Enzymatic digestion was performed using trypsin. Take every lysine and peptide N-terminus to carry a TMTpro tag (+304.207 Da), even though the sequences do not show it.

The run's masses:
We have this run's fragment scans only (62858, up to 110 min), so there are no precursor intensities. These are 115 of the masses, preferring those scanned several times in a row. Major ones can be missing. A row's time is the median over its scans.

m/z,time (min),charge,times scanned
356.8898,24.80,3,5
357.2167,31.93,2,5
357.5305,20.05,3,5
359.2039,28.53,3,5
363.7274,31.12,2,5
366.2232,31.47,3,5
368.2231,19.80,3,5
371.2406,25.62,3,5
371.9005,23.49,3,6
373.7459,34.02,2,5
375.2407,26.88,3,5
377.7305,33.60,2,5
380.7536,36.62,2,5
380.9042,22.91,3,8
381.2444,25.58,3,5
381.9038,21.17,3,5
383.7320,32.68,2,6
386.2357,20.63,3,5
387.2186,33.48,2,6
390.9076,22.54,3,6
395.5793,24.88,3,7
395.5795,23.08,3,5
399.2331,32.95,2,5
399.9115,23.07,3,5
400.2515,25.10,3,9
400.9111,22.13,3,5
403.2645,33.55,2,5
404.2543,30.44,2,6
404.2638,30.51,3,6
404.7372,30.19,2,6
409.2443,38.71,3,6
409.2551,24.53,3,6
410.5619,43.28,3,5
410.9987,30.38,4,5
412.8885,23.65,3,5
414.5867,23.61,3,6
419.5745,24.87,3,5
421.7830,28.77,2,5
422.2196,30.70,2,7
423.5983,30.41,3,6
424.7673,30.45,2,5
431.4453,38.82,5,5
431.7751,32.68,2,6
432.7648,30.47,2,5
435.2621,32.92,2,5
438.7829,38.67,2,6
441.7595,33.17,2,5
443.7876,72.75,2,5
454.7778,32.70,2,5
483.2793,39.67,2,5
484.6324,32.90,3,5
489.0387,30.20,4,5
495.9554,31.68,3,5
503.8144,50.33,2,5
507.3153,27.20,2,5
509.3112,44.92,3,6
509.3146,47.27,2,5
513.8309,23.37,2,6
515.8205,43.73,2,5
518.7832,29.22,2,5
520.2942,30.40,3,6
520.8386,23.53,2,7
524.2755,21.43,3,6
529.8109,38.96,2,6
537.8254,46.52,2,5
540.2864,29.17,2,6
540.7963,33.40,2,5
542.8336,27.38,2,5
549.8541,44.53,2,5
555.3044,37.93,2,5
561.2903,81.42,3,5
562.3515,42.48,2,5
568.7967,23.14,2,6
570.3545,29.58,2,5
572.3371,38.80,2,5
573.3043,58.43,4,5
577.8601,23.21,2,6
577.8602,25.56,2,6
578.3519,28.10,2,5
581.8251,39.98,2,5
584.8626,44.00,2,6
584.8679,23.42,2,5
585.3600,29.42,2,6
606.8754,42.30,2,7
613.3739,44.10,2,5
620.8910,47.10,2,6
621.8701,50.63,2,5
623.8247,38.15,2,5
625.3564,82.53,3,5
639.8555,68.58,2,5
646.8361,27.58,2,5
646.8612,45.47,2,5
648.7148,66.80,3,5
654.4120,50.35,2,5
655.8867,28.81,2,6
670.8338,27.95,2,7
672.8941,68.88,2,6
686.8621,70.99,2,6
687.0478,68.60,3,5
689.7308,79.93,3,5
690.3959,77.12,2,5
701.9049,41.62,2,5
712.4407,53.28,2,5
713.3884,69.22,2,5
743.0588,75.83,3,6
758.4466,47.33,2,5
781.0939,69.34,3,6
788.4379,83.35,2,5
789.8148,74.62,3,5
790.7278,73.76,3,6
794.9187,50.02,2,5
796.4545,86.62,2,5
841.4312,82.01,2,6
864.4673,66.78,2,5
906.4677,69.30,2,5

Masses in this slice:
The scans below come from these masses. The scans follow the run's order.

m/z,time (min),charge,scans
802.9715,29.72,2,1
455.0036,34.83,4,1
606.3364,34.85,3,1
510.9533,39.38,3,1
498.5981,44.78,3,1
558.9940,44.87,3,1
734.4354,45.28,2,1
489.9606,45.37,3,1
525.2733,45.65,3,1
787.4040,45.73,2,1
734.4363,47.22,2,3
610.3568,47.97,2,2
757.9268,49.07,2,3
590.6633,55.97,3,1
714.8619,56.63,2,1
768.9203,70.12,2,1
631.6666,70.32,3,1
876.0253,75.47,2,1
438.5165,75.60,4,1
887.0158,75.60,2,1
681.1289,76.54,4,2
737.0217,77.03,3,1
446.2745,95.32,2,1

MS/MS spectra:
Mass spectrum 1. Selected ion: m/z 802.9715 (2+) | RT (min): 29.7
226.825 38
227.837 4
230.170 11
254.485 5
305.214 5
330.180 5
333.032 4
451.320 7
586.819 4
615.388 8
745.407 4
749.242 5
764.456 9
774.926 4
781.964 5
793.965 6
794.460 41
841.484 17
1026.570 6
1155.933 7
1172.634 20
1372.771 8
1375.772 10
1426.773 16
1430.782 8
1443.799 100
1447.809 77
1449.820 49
Annotated peaks:
| m/z | ion |
|---|---|
| 305.21 | tag ion |
| 451.32 | y1 |
| 615.39 | b3 |
| 764.46 | y4 |
| 793.97 | precursor-H2O++ |
| 794.46 | precursor-NH3++ |
| 841.48 | b5 |
| 1026.57 | b7 |
Candidates, best first:
1) GPRPEGQQK 98%

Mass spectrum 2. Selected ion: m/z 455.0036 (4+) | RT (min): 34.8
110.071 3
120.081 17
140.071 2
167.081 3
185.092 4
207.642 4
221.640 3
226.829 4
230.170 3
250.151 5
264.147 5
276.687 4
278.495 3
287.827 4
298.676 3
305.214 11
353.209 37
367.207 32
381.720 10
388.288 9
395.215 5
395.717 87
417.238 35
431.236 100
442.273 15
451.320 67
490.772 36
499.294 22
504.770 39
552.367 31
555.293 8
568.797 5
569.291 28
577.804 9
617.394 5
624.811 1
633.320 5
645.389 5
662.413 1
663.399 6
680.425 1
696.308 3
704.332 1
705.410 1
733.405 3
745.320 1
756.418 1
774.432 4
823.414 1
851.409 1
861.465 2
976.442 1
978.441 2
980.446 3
Annotated peaks:
| m/z | ion |
|---|---|
| 110.07 | imm(H) |
| 120.08 | imm(F) |
| 221.64 | b1++ |
| 250.15 | b2++ |
| 264.15 | b5+++ |
| 276.69 | y2++ |
| 287.83 | b6+++ |
| 298.68 | b3++ |
| 305.21 | tag ion |
| 367.21 | b4++ |
| 395.72 | b5++ |
| 431.24 | b6++ |
| 442.27 | b1 |
| 451.32 | y1 |
| 499.29 | b2 |
| 504.77 | b7++ |
| 552.37 | y2 |
| 569.29 | b8++ |
| 624.81 | b9-NH3++ |
| 633.32 | b9++ |
| 662.41 | y3-H2O |
| 663.40 | y3-NH3 |
| 680.43 | y3 |
| 705.41 | a4 |
| 733.41 | b4 |
| 861.47 | b6 |
Candidates, best first:
1) HGPHGAFEQTK 99%

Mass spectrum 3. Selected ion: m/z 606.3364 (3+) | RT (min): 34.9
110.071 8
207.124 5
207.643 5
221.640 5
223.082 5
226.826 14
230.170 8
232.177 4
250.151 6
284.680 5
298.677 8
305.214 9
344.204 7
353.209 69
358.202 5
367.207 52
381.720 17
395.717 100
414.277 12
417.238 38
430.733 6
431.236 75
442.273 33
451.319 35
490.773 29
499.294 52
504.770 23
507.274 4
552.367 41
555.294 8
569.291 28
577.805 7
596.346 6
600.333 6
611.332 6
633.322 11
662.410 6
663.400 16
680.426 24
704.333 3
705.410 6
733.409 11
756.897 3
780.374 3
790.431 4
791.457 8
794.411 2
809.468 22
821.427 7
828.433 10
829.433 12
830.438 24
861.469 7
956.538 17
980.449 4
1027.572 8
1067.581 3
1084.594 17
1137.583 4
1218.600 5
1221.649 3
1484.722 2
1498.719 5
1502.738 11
The same neutral mass as scan 2, at another charge and at about the same time. Shared peaks include scan 2's b6, b6++, b7++, b8++, b9++, y1, y2 and y3.
Annotated peaks:
| m/z | ion |
|---|---|
| 110.07 | imm(H) |
| 221.64 | b1++ |
| 250.15 | b2++ |
| 298.68 | b3++ |
| 305.21 | tag ion |
| 358.20 | b4-H2O++ |
| 367.21 | b4++ |
| 395.72 | b5++ |
| 414.28 | a1 |
| 431.24 | b6++ |
| 442.27 | b1 |
| 451.32 | y1 |
| 499.29 | b2 |
| 504.77 | b7++ |
| 552.37 | y2 |
| 569.29 | b8++ |
| 596.35 | b3 |
| 600.33 | precursor-H2O+++ |
| 611.33 | y8++ |
| 633.32 | b9++ |
| 662.41 | y3-H2O |
| 663.40 | y3-NH3 |
| 680.43 | y3 |
| 705.41 | a4 |
| 733.41 | b4 |
| 790.43 | b5 |
| 791.46 | y4-H2O |
| 809.47 | y4 |
| 861.47 | b6 |
| 956.54 | y5 |
| 1027.57 | y6 |
| 1084.59 | y7 |
| 1137.58 | b8 |
| 1221.65 | y8 |
Candidates, best first:
1) HGPHGAFEQTK 99%

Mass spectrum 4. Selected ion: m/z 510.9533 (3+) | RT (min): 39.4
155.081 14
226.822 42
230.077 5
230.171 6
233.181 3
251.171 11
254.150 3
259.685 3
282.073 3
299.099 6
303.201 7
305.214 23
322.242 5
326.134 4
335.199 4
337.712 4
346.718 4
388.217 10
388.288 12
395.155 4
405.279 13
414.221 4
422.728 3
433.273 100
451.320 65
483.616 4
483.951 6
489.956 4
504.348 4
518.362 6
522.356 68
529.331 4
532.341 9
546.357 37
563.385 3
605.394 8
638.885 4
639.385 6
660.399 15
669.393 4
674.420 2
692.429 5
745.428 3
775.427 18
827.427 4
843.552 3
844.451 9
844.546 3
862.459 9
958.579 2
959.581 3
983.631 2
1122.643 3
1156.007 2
Annotated peaks:
| m/z | ion |
|---|---|
| 230.08 | internal ND |
| 303.20 | y3-CH4SO++ |
| 305.21 | tag ion |
| 335.20 | y3++ |
| 405.28 | a1 |
| 433.27 | b1 |
| 451.32 | y1 |
| 504.35 | y2-H2O |
| 518.36 | a2 |
| 522.36 | y2 |
| 529.33 | b2-NH3 |
| 546.36 | b2 |
| 605.39 | y3-CH4SO |
| 660.40 | b3 |
| 669.39 | y3 |
| 692.43 | y4-CH4SO |
| 775.43 | b4 |
| 844.45 | b5-H2O |
| 862.46 | b5 |
Candidates, best first:
1) QINDSM(+15.99)AK 99%

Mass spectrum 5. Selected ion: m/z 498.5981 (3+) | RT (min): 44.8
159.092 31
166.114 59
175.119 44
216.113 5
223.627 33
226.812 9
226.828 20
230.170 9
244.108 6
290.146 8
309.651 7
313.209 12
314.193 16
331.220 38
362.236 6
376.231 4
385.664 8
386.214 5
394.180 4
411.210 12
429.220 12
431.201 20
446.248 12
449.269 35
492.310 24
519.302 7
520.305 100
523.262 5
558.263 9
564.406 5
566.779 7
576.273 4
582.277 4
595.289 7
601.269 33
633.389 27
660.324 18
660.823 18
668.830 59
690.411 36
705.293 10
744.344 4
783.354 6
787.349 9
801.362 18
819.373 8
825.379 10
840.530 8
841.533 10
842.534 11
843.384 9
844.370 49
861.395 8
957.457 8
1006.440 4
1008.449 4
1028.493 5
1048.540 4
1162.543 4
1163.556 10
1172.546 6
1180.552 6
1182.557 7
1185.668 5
Annotated peaks:
| m/z | ion |
|---|---|
| 159.09 | imm(W) |
| 166.11 | y2++ |
| 175.12 | y1 |
| 216.11 | internal GW-CO |
| 223.63 | y3++ |
| 244.11 | internal GW |
| 309.65 | y5++ |
| 313.21 | y2-H2O |
| 314.19 | y2-NH3 |
| 331.22 | y2 |
| 362.24 | b1 |
| 394.18 | y6-NH3++ |
| 429.22 | y3-NH3 |
| 431.20 | y7++ |
| 446.25 | y3 |
| 449.27 | b2 |
| 492.31 | a3 |
| 520.31 | b3 |
| 523.26 | y9++ |
| 558.26 | y10-NH3++ |
| 566.78 | y10++ |
| 601.27 | y5-NH3 |
| 633.39 | b4 |
| 690.41 | b5 |
| 787.35 | y6-NH3 |
| 843.38 | y7-H2O |
| 844.37 | y7-NH3 |
| 861.40 | y7 |
| 957.46 | y8-NH3 |
| 1028.49 | y9-NH3 |
| 1048.54 | b8 |
| 1163.56 | b9 |
Candidates, best first:
1) GSAIGWGDDRR 99%

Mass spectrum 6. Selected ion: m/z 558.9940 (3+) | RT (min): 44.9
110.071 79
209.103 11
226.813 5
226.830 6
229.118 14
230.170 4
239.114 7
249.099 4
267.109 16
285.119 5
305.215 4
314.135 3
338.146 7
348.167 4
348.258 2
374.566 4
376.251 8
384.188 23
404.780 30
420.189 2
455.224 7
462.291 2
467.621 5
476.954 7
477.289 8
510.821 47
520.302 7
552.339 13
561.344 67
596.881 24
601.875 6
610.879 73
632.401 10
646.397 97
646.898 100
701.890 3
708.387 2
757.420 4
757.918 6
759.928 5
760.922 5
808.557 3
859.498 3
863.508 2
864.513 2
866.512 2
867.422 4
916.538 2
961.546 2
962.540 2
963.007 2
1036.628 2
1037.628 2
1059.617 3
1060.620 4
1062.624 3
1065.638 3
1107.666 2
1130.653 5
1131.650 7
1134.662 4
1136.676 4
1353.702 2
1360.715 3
Annotated peaks:
| m/z | ion |
|---|---|
| 110.07 | imm(H) |
| 209.10 | internal AH |
| 229.12 | y2-H2O |
| 239.11 | internal HE-CO |
| 249.10 | internal HE-H2O |
| 267.11 | internal HE |
| 305.22 | tag ion |
| 314.14 | internal PDT |
| 338.15 | internal AHE |
| 348.26 | a1 |
| 376.25 | b1 |
| 384.19 | y3 |
| 404.78 | b2++ |
| 455.22 | y4 |
| 510.82 | b4++ |
| 552.34 | b5-H2O++ |
| 561.34 | b5++ |
| 601.88 | b6-H2O++ |
| 610.88 | b6++ |
| 646.40 | b7++ |
| 646.90 | b7++ M+1 |
| 808.56 | b2 |
| 867.42 | y8 |
Candidates, best first:
1) AKPDTVAHEV 99%

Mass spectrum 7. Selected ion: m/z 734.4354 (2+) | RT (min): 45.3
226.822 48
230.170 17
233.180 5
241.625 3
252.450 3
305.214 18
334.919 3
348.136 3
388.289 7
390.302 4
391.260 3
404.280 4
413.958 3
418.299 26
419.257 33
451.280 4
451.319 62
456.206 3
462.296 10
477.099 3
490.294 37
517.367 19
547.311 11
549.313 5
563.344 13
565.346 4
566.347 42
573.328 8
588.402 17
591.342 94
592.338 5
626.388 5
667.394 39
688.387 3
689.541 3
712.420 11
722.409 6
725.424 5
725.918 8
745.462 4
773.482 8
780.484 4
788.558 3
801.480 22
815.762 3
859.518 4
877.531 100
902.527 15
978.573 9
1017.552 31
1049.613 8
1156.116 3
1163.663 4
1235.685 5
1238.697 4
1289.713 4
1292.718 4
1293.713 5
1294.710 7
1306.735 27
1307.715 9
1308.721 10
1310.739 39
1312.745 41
Annotated peaks:
| m/z | ion |
|---|---|
| 305.21 | tag ion |
| 391.26 | a1 |
| 419.26 | b1 |
| 451.32 | y1 |
| 462.30 | a2 |
| 490.29 | b2 |
| 563.34 | a3 |
| 566.35 | y2 |
| 573.33 | b3-H2O |
| 591.34 | b3 |
| 667.39 | y3 |
| 725.42 | precursor-H2O++ |
| 725.92 | precursor-NH3++ |
| 773.48 | a5 |
| 780.48 | y4 |
| 801.48 | b5 |
| 859.52 | y5-H2O |
| 877.53 | y5 |
| 902.53 | b6 |
| 978.57 | y6 |
| 1017.55 | b7 |
| 1049.61 | y7 |
Candidates, best first:
1) NATPITN(+0.98)K 99%

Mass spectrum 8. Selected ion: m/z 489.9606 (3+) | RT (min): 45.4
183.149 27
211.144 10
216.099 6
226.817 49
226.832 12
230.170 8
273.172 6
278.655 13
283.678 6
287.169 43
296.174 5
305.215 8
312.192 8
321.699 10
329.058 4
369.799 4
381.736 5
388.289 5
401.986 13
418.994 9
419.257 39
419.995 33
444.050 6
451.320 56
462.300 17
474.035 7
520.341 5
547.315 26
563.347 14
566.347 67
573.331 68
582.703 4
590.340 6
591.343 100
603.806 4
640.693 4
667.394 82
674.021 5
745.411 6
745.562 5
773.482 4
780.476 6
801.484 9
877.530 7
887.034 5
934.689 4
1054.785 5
Same neutral mass as scan 7, at another charge and at about the same time. Shared peaks include that scan's b1, b3, b5, y1, y2, y3, y4 and y5.
Annotated peaks:
| m/z | ion |
|---|---|
| 183.15 | internal PI-CO |
| 211.14 | internal PI |
| 283.68 | y2++ |
| 305.22 | tag ion |
| 312.19 | internal TPI |
| 381.74 | y4-H2O++ |
| 419.26 | b1 |
| 451.32 | y1 |
| 462.30 | a2 |
| 563.35 | a3 |
| 566.35 | y2 |
| 573.33 | b3-H2O |
| 591.34 | b3 |
| 667.39 | y3 |
| 773.48 | a5 |
| 780.48 | y4 |
| 801.48 | b5 |
| 877.53 | y5 |
Candidates, best first:
1) NATPITN(+0.98)K 99%

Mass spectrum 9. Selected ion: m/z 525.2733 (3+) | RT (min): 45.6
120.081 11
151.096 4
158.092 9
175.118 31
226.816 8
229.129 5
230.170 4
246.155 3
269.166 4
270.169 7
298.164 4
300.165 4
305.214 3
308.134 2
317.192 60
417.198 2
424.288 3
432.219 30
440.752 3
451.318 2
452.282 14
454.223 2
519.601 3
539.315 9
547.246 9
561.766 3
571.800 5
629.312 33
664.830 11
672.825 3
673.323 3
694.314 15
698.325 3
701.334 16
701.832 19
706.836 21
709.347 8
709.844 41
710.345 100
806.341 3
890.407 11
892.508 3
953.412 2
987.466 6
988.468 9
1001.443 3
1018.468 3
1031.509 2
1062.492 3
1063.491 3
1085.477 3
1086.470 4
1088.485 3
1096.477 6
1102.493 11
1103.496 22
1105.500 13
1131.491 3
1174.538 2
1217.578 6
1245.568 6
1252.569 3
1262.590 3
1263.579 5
Annotated peaks:
| m/z | ion |
|---|---|
| 120.08 | imm(F) |
| 158.09 | y1-NH3 |
| 175.12 | y1 |
| 229.13 | y2-NH3 |
| 246.16 | y2 |
| 300.17 | y3-NH3 |
| 305.21 | tag ion |
| 317.19 | y3 |
| 417.20 | y7-NH3++ |
| 424.29 | a1 |
| 432.22 | y4 |
| 440.75 | b5++ |
| 452.28 | b1 |
| 454.22 | y8++ |
| 519.60 | precursor-NH3+++ |
| 539.32 | b2 |
| 547.25 | y5 |
| 561.77 | y10++ |
| 571.80 | b7++ |
| 629.31 | b8++ |
| 664.83 | b9++ |
| 694.31 | y6 |
| 890.41 | y8-NH3 |
| 1018.47 | y9-NH3 |
| 1105.50 | y10-NH3 |
Candidates, best first:
1) FSQGRFDDAAR 99%

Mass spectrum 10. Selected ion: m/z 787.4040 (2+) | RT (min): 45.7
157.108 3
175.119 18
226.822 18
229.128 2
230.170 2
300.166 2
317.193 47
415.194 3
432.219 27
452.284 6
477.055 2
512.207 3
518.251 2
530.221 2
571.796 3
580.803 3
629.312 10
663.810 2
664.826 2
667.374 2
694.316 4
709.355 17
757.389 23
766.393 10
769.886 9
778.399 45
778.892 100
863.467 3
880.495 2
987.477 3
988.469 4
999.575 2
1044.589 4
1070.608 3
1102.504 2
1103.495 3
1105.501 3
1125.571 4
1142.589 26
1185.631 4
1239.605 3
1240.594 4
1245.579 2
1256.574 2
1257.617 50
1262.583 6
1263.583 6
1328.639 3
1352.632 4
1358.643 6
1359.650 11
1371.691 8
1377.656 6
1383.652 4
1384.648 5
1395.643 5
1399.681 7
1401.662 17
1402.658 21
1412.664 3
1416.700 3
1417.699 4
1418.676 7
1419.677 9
The same neutral mass as scan 9, in a different charge state and at about the same time. Shared peaks include scan 9's b1, b7++, b8++, b9++, y1, y3, y4 and y6.
Annotated peaks:
| m/z | ion |
|---|---|
| 157.11 | y1-H2O |
| 175.12 | y1 |
| 229.13 | y2-NH3 |
| 300.17 | y3-NH3 |
| 317.19 | y3 |
| 415.19 | y4-NH3 |
| 432.22 | y4 |
| 452.28 | b1 |
| 518.25 | y9++ |
| 530.22 | y5-NH3 |
| 571.80 | b7++ |
| 629.31 | b8++ |
| 664.83 | b9++ |
| 667.37 | b3 |
| 694.32 | y6 |
| 778.40 | precursor-H2O++ |
| 778.89 | precursor-NH3++ |
| 863.47 | b5-NH3 |
| 880.50 | b5 |
| 1105.50 | y10-NH3 |
| 1125.57 | b7-NH3 |
| 1142.59 | b7 |
| 1239.61 | b8-H2O |
| 1240.59 | b8-NH3 |
| 1257.62 | b8 |
| 1371.69 | a10 |
| 1399.68 | b10 |
Candidates, best first:
1) FSQGRFDDAAR 99%

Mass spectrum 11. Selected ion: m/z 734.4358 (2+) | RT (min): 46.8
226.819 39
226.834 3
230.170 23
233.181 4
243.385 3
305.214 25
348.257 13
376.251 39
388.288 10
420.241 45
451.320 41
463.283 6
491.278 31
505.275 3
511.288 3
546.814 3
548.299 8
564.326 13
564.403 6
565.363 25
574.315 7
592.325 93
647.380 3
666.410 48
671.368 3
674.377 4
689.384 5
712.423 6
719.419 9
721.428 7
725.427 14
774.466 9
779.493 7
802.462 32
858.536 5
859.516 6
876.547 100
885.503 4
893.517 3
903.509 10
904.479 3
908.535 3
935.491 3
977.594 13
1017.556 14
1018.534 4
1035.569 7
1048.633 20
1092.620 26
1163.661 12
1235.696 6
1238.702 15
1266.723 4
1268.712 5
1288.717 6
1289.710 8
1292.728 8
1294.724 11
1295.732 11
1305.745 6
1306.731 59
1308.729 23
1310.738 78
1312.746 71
Annotated peaks:
| m/z | ion |
|---|---|
| 305.21 | tag ion |
| 420.24 | b1 |
| 451.32 | y1 |
| 463.28 | a2 |
| 491.28 | b2 |
| 564.33 | a3 |
| 565.36 | y2 |
| 574.32 | b3-H2O |
| 592.33 | b3 |
| 666.41 | y3 |
| 671.37 | b4-H2O |
| 689.38 | b4 |
| 725.43 | precursor-H2O++ |
| 774.47 | a5 |
| 779.49 | y4 |
| 802.46 | b5 |
| 858.54 | y5-H2O |
| 859.52 | y5-NH3 |
| 876.55 | y5 |
| 885.50 | b6-H2O |
| 903.51 | b6 |
| 977.59 | y6 |
| 1017.56 | b7 |
| 1048.63 | y7 |
Candidates, best first:
1) N(+0.98)ATPITNK 99%

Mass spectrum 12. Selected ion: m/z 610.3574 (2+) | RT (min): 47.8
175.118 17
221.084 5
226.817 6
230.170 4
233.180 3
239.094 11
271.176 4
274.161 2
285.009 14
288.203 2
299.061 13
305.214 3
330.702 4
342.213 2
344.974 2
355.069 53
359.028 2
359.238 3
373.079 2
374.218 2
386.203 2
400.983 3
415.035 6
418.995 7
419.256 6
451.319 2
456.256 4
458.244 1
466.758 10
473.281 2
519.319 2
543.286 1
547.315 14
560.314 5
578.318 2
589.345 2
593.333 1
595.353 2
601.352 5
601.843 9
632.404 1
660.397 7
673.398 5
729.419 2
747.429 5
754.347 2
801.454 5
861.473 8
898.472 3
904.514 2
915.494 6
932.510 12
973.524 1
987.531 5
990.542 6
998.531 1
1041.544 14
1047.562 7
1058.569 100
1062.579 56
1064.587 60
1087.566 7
Annotated peaks:
| m/z | ion |
|---|---|
| 175.12 | y1 |
| 271.18 | y2-NH3 |
| 288.20 | y2 |
| 305.21 | tag ion |
| 342.21 | y3-NH3 |
| 359.24 | y3 |
| 386.20 | internal LSNA |
| 419.26 | b1 |
| 456.26 | y4-NH3 |
| 473.28 | y4 |
| 519.32 | a2 |
| 543.29 | y5-NH3 |
| 547.32 | b2 |
| 560.31 | y5 |
| 601.35 | precursor-H2O++ |
| 601.84 | precursor-NH3++ |
| 632.40 | a3 |
| 660.40 | b3 |
| 673.40 | y6 |
| 729.42 | b4-H2O |
| 747.43 | b4 |
| 801.45 | y7 |
| 861.47 | b5 |
| 904.51 | a6 |
| 932.51 | b6 |
Candidates, best first:
1) NQLSNALR 99%

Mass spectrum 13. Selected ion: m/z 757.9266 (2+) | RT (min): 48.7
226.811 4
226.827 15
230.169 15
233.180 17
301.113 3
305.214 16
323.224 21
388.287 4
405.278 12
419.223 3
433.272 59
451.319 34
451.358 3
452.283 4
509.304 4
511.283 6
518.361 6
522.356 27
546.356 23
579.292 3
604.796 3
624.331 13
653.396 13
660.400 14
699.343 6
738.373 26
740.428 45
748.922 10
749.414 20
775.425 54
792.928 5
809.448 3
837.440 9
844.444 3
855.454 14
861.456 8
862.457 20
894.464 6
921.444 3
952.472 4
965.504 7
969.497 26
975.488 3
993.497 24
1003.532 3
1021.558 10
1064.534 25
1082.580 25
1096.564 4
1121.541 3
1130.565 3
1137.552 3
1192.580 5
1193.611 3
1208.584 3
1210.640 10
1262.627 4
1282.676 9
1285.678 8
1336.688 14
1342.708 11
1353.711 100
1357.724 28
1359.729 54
Relative to scan 4, this peptide measures about 16.00 Da lighter. Recurring here: that scan's b1, b2, b3, b4, b5, y1 and y2. Moved by the same mass: scan 4's y3 to 653.40.
Annotated peaks:
| m/z | ion |
|---|---|
| 305.21 | tag ion |
| 405.28 | a1 |
| 419.22 | y5-H2O++ |
| 433.27 | b1 |
| 451.32 | y1 |
| 518.36 | a2 |
| 522.36 | y2 |
| 546.36 | b2 |
| 653.40 | y3 |
| 660.40 | b3 |
| 740.43 | y4 |
| 748.92 | precursor-H2O++ |
| 749.41 | precursor-NH3++ |
| 775.43 | b4 |
| 837.44 | y5-H2O |
| 844.44 | b5-H2O |
| 855.45 | y5 |
| 862.46 | b5 |
| 952.47 | y6-NH3 |
| 965.50 | a6 |
| 969.50 | y6 |
| 975.49 | b6-H2O |
| 993.50 | b6 |
| 1064.53 | b7 |
| 1082.58 | y7 |
Candidates, best first:
1) QINDSMAK 99%

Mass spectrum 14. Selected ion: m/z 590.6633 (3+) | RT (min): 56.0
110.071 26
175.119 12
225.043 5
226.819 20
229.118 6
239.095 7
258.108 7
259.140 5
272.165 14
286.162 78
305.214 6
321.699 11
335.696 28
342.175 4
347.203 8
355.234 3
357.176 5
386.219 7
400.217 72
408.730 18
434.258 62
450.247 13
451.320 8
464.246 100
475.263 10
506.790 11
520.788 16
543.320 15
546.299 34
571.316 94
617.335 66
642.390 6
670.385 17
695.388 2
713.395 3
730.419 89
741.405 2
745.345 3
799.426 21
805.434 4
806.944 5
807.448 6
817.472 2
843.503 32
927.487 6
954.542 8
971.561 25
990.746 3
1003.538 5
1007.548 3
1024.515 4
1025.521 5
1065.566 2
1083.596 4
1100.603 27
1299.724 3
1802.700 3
Annotated peaks:
| m/z | ion |
|---|---|
| 110.07 | imm(H) |
| 175.12 | y1 |
| 229.12 | internal VE |
| 258.11 | internal EQ |
| 259.14 | y2-NH3 |
| 286.16 | b2++ |
| 305.21 | tag ion |
| 335.70 | b3++ |
| 342.18 | internal AAQA |
| 347.20 | y3 |
| 355.23 | internal QIL |
| 357.18 | internal VEQ |
| 400.22 | b4++ |
| 434.26 | b1 |
| 464.25 | b5++ |
| 475.26 | y4 |
| 520.79 | b6++ |
| 543.32 | a2 |
| 546.30 | y5 |
| 571.32 | b2 |
| 617.34 | y6 |
| 642.39 | a3 |
| 670.39 | b3 |
| 713.40 | y7-NH3 |
| 730.42 | y7 |
| 799.43 | b4 |
| 843.50 | y8 |
| 927.49 | b5 |
| 954.54 | y9-NH3 |
| 971.56 | y9 |
| 1100.60 | y10 |
Candidates, best first:
1) EHVEQILAAQATR 99%

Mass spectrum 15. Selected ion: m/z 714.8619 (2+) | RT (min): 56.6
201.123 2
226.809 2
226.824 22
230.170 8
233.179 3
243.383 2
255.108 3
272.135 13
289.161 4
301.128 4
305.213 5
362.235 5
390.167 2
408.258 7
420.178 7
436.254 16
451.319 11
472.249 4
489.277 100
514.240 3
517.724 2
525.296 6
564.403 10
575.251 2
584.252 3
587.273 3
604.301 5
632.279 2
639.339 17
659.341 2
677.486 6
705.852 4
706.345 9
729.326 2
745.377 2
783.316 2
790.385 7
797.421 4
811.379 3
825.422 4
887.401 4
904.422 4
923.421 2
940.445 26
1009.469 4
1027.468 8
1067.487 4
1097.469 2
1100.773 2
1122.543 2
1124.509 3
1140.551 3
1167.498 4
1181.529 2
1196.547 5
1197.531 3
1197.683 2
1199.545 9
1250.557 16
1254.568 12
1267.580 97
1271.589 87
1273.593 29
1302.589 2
Annotated peaks:
| m/z | ion |
|---|---|
| 272.14 | y2-NH3 |
| 289.16 | y2 |
| 305.21 | tag ion |
| 362.24 | b1 |
| 472.25 | y4-NH3 |
| 489.28 | y4 |
| 525.30 | b2 |
| 587.27 | y5-NH3 |
| 604.30 | y5 |
| 639.34 | b3 |
| 705.85 | precursor-H2O++ |
| 706.35 | precursor-NH3++ |
| 790.39 | y6 |
| 797.42 | a4 |
| 825.42 | b4 |
| 887.40 | y7-NH3 |
| 904.42 | y7 |
| 923.42 | b5-NH3 |
| 940.45 | b5 |
| 1009.47 | b6-H2O |
| 1027.47 | b6 |
| 1067.49 | y8 |
| 1122.54 | b7-H2O |
| 1140.55 | b7 |
Candidates, best first:
1) GYNWDSINR 99%

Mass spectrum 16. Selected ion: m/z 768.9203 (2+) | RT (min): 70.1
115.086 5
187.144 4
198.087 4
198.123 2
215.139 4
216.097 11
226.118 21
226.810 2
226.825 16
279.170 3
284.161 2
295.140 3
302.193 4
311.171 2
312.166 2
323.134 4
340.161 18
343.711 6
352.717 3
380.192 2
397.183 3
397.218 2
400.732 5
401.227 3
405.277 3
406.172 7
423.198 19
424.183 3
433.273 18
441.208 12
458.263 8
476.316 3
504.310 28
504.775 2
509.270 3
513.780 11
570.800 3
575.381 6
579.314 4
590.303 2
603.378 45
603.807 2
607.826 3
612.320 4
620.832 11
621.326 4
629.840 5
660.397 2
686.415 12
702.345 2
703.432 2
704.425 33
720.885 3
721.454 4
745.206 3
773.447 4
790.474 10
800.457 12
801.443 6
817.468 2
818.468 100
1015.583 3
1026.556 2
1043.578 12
Annotated peaks:
| m/z | ion |
|---|---|
| 187.14 | internal TL-CO |
| 198.09 | internal TN-H2O |
| 198.12 | internal PQ-CO |
| 215.14 | internal TL |
| 216.10 | internal TN |
| 226.12 | internal PQ |
| 279.17 | y2 |
| 340.16 | internal NPQ |
| 405.28 | a1 |
| 433.27 | b1 |
| 441.21 | internal TNPQ |
| 476.32 | a2 |
| 504.31 | b2 |
| 575.38 | a3 |
| 603.38 | b3 |
| 686.42 | b4-H2O |
| 702.35 | y6-NH3 |
| 704.43 | b4 |
| 790.47 | a5 |
| 800.46 | b5-H2O |
| 801.44 | b5-NH3 |
| 818.47 | b5 |
| 1015.58 | a7 |
| 1026.56 | b7-NH3 |
| 1043.58 | b7 |
Candidates, best first:
1) QAVTNPQNTLF 99%

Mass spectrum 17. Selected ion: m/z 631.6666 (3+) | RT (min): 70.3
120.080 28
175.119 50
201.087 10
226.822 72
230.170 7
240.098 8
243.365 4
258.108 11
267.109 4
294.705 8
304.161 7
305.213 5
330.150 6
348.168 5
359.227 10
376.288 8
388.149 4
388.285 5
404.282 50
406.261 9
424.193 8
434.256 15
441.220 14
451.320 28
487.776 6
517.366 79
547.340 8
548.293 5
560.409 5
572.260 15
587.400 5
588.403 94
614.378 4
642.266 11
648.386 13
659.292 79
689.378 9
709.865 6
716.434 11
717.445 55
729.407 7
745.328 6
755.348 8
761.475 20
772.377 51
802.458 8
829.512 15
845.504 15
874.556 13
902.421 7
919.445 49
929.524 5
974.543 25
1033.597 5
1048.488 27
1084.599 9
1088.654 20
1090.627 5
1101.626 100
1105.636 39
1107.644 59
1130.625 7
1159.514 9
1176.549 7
Annotated peaks:
| m/z | ion |
|---|---|
| 120.08 | imm(F) |
| 175.12 | y1 |
| 201.09 | internal AE |
| 240.10 | internal EQ-H2O |
| 258.11 | internal EQ |
| 267.11 | internal HE |
| 304.16 | y2 |
| 305.21 | tag ion |
| 330.15 | y5++ |
| 376.29 | a1 |
| 404.28 | b1 |
| 424.19 | y3-NH3 |
| 441.22 | y3 |
| 517.37 | b2 |
| 560.41 | a3 |
| 572.26 | y4 |
| 588.40 | b3 |
| 642.27 | y5-NH3 |
| 659.29 | y5 |
| 717.45 | b4 |
| 755.35 | y6-NH3 |
| 772.38 | y6 |
| 845.50 | b5 |
| 902.42 | y7-NH3 |
| 919.45 | y7 |
| 974.54 | b6 |
| 1048.49 | y8 |
| 1159.51 | y9-NH3 |
| 1176.55 | y9 |
Candidates, best first:
1) VLAEQEFLSMHER 99%

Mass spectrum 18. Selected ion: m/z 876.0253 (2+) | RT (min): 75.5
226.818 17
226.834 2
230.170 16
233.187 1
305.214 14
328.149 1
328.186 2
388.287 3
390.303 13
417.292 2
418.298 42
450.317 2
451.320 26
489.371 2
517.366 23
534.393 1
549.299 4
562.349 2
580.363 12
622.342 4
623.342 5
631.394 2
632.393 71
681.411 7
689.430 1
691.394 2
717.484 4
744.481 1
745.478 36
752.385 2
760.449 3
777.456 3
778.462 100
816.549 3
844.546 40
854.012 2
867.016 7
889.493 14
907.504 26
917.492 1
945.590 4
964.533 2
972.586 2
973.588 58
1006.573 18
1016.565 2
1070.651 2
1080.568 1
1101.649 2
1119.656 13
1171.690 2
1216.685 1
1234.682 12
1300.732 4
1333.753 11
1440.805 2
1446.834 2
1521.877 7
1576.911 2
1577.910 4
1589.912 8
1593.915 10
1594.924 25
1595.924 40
Annotated peaks:
| m/z | ion |
|---|---|
| 305.21 | tag ion |
| 328.15 | internal EPT |
| 328.19 | internal VDI |
| 390.30 | a1 |
| 418.30 | b1 |
| 451.32 | y1 |
| 489.37 | a2 |
| 517.37 | b2 |
| 562.35 | y2-H2O |
| 580.36 | y2 |
| 632.39 | b3 |
| 681.41 | y3 |
| 717.48 | a4 |
| 745.48 | b4 |
| 760.45 | y4-H2O |
| 778.46 | y4 |
| 816.55 | a5 |
| 844.55 | b5 |
| 867.02 | precursor-H2O++ |
| 889.49 | y5-H2O |
| 907.50 | y5 |
| 945.59 | a6 |
| 973.59 | b6 |
| 1006.57 | y6 |
| 1101.65 | y7-H2O |
| 1119.66 | y7 |
| 1171.69 | b8 |
| 1216.69 | y8-H2O |
| 1234.68 | y8 |
| 1300.73 | b9 |
| 1333.75 | y9 |
Candidates, best first:
1) LVDIVEPTEK 99%

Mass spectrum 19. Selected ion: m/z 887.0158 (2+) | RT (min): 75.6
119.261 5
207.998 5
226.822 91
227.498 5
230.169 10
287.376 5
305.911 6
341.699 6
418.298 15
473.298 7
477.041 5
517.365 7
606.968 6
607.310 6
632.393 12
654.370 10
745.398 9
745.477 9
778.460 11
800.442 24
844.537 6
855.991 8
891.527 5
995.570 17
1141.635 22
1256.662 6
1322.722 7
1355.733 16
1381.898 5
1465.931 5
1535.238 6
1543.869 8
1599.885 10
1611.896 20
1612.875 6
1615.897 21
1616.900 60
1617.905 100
Against scan 18, the neutral mass is about 21.98 Da heavier. Recurring here: scan 18's b1, b2, b3, b4, b5 and y4. Moved by the same mass: scan 18's b6 to 995.57, b9 to 1322.72, y7 to 1141.64, y8 to 1256.66, y9 to 1355.73.
Annotated peaks:
| m/z | ion |
|---|---|
| 418.30 | b1 |
| 517.37 | b2 |
| 632.39 | b3 |
| 745.48 | b4 |
| 778.46 | y4 |
| 844.54 | b5 |
| 995.57 | b6 |
| 1141.64 | y7 |
| 1256.66 | y8 |
| 1322.72 | b9 |
| 1355.73 | y9 |
Candidates, best first:
1) LVDIVEPTEK with a sodium ion in place of a proton (+21.982 Da); the site is not settled 90%

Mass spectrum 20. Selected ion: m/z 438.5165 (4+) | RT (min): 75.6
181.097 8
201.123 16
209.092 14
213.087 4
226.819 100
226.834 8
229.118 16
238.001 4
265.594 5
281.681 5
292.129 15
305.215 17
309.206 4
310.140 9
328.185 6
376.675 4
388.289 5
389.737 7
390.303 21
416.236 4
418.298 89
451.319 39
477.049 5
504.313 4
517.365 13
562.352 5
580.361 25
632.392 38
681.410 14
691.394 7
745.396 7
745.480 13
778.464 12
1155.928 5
The same neutral mass as scan 18, in a different charge state and at about the same time. Shared peaks include scan 18's b1, b2, b3, b4, y1, y2, y3 and y4.
Annotated peaks:
| m/z | ion |
|---|---|
| 201.12 | internal DI-CO |
| 229.12 | internal DI |
| 281.68 | y2-H2O++ |
| 305.22 | tag ion |
| 328.19 | internal VDI |
| 389.74 | y4++ |
| 390.30 | a1 |
| 418.30 | b1 |
| 451.32 | y1 |
| 517.37 | b2 |
| 562.35 | y2-H2O |
| 580.36 | y2 |
| 632.39 | b3 |
| 681.41 | y3 |
| 745.48 | b4 |
| 778.46 | y4 |
Candidates, best first:
1) LVDIVEPTEK 99%

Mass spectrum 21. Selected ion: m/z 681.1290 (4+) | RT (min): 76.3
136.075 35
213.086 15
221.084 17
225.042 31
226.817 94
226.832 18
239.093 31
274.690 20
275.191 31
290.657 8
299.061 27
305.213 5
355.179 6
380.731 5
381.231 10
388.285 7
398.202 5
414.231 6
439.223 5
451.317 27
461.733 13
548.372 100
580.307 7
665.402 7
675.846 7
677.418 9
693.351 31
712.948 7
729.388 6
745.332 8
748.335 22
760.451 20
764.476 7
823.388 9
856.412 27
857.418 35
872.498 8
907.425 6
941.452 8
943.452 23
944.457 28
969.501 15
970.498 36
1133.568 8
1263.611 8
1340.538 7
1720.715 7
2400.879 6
Annotated peaks:
| m/z | ion |
|---|---|
| 305.21 | tag ion |
| 451.32 | y1 |
| 580.31 | b3 |
| 712.95 | y7++ |
| 764.48 | y4 |
| 823.39 | b5 |
| 970.50 | b12-H2O++ |
Candidates, best first:
1) GAM(+15.99)ENVIDM(+15.99)DLKDVVK 90%

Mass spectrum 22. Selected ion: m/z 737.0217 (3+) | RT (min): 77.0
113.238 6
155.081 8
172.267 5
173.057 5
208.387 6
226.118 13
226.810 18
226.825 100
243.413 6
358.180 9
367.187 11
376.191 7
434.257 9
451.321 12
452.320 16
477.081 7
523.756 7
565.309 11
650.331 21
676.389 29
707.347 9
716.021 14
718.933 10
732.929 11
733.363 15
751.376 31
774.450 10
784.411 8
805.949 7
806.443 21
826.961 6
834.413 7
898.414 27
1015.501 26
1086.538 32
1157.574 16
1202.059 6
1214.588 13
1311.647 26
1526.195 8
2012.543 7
Annotated peaks:
| m/z | ion |
|---|---|
| 226.12 | internal PGA |
| 434.26 | b1 |
| 650.33 | b3 |
| 733.36 | b4-H2O |
| 751.38 | b4 |
| 784.41 | y5 |
| 834.41 | b5-CH4SO |
| 898.41 | b5 |
| 1015.50 | y8 |
| 1086.54 | y9 |
| 1157.57 | y10 |
| 1214.59 | y11 |
| 1311.65 | y12 |
Candidates, best first:
1) ETDTM(+15.99)PGAAGSSWYFLR 99%

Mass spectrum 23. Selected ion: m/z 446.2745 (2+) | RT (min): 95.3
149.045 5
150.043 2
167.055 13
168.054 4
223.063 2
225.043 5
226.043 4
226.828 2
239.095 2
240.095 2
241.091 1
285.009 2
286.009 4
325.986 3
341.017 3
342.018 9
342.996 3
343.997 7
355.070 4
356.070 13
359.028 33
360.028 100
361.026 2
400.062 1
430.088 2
Annotated peaks: none made
Candidates, best first: no peptide assigned

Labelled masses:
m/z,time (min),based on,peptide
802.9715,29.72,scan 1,GPRPEGQQK
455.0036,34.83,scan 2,HGPHGAFEQTK
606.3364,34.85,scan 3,HGPHGAFEQTK
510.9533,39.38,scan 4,QINDSM(+15.99)AK
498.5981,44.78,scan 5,GSAIGWGDDRR
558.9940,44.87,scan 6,AKPDTVAHEV
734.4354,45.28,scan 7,NATPITN(+0.98)K
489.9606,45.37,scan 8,NATPITN(+0.98)K
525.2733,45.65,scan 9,FSQGRFDDAAR
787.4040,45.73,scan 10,FSQGRFDDAAR
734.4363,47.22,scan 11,N(+0.98)ATPITNK
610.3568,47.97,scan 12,NQLSNALR
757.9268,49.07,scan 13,QINDSMAK
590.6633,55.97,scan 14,EHVEQILAAQATR
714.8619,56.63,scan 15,GYNWDSINR
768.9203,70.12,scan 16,QAVTNPQNTLF
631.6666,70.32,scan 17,VLAEQEFLSMHER
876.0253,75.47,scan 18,LVDIVEPTEK
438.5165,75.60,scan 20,LVDIVEPTEK
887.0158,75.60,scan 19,LVDIVEPTEK + a sodium ion in place of a proton (+21.982 Da) (site open)
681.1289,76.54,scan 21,GAM(+15.99)ENVIDM(+15.99)DLKDVVK
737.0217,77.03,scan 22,ETDTM(+15.99)PGAAGSSWYFLR
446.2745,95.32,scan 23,not assigned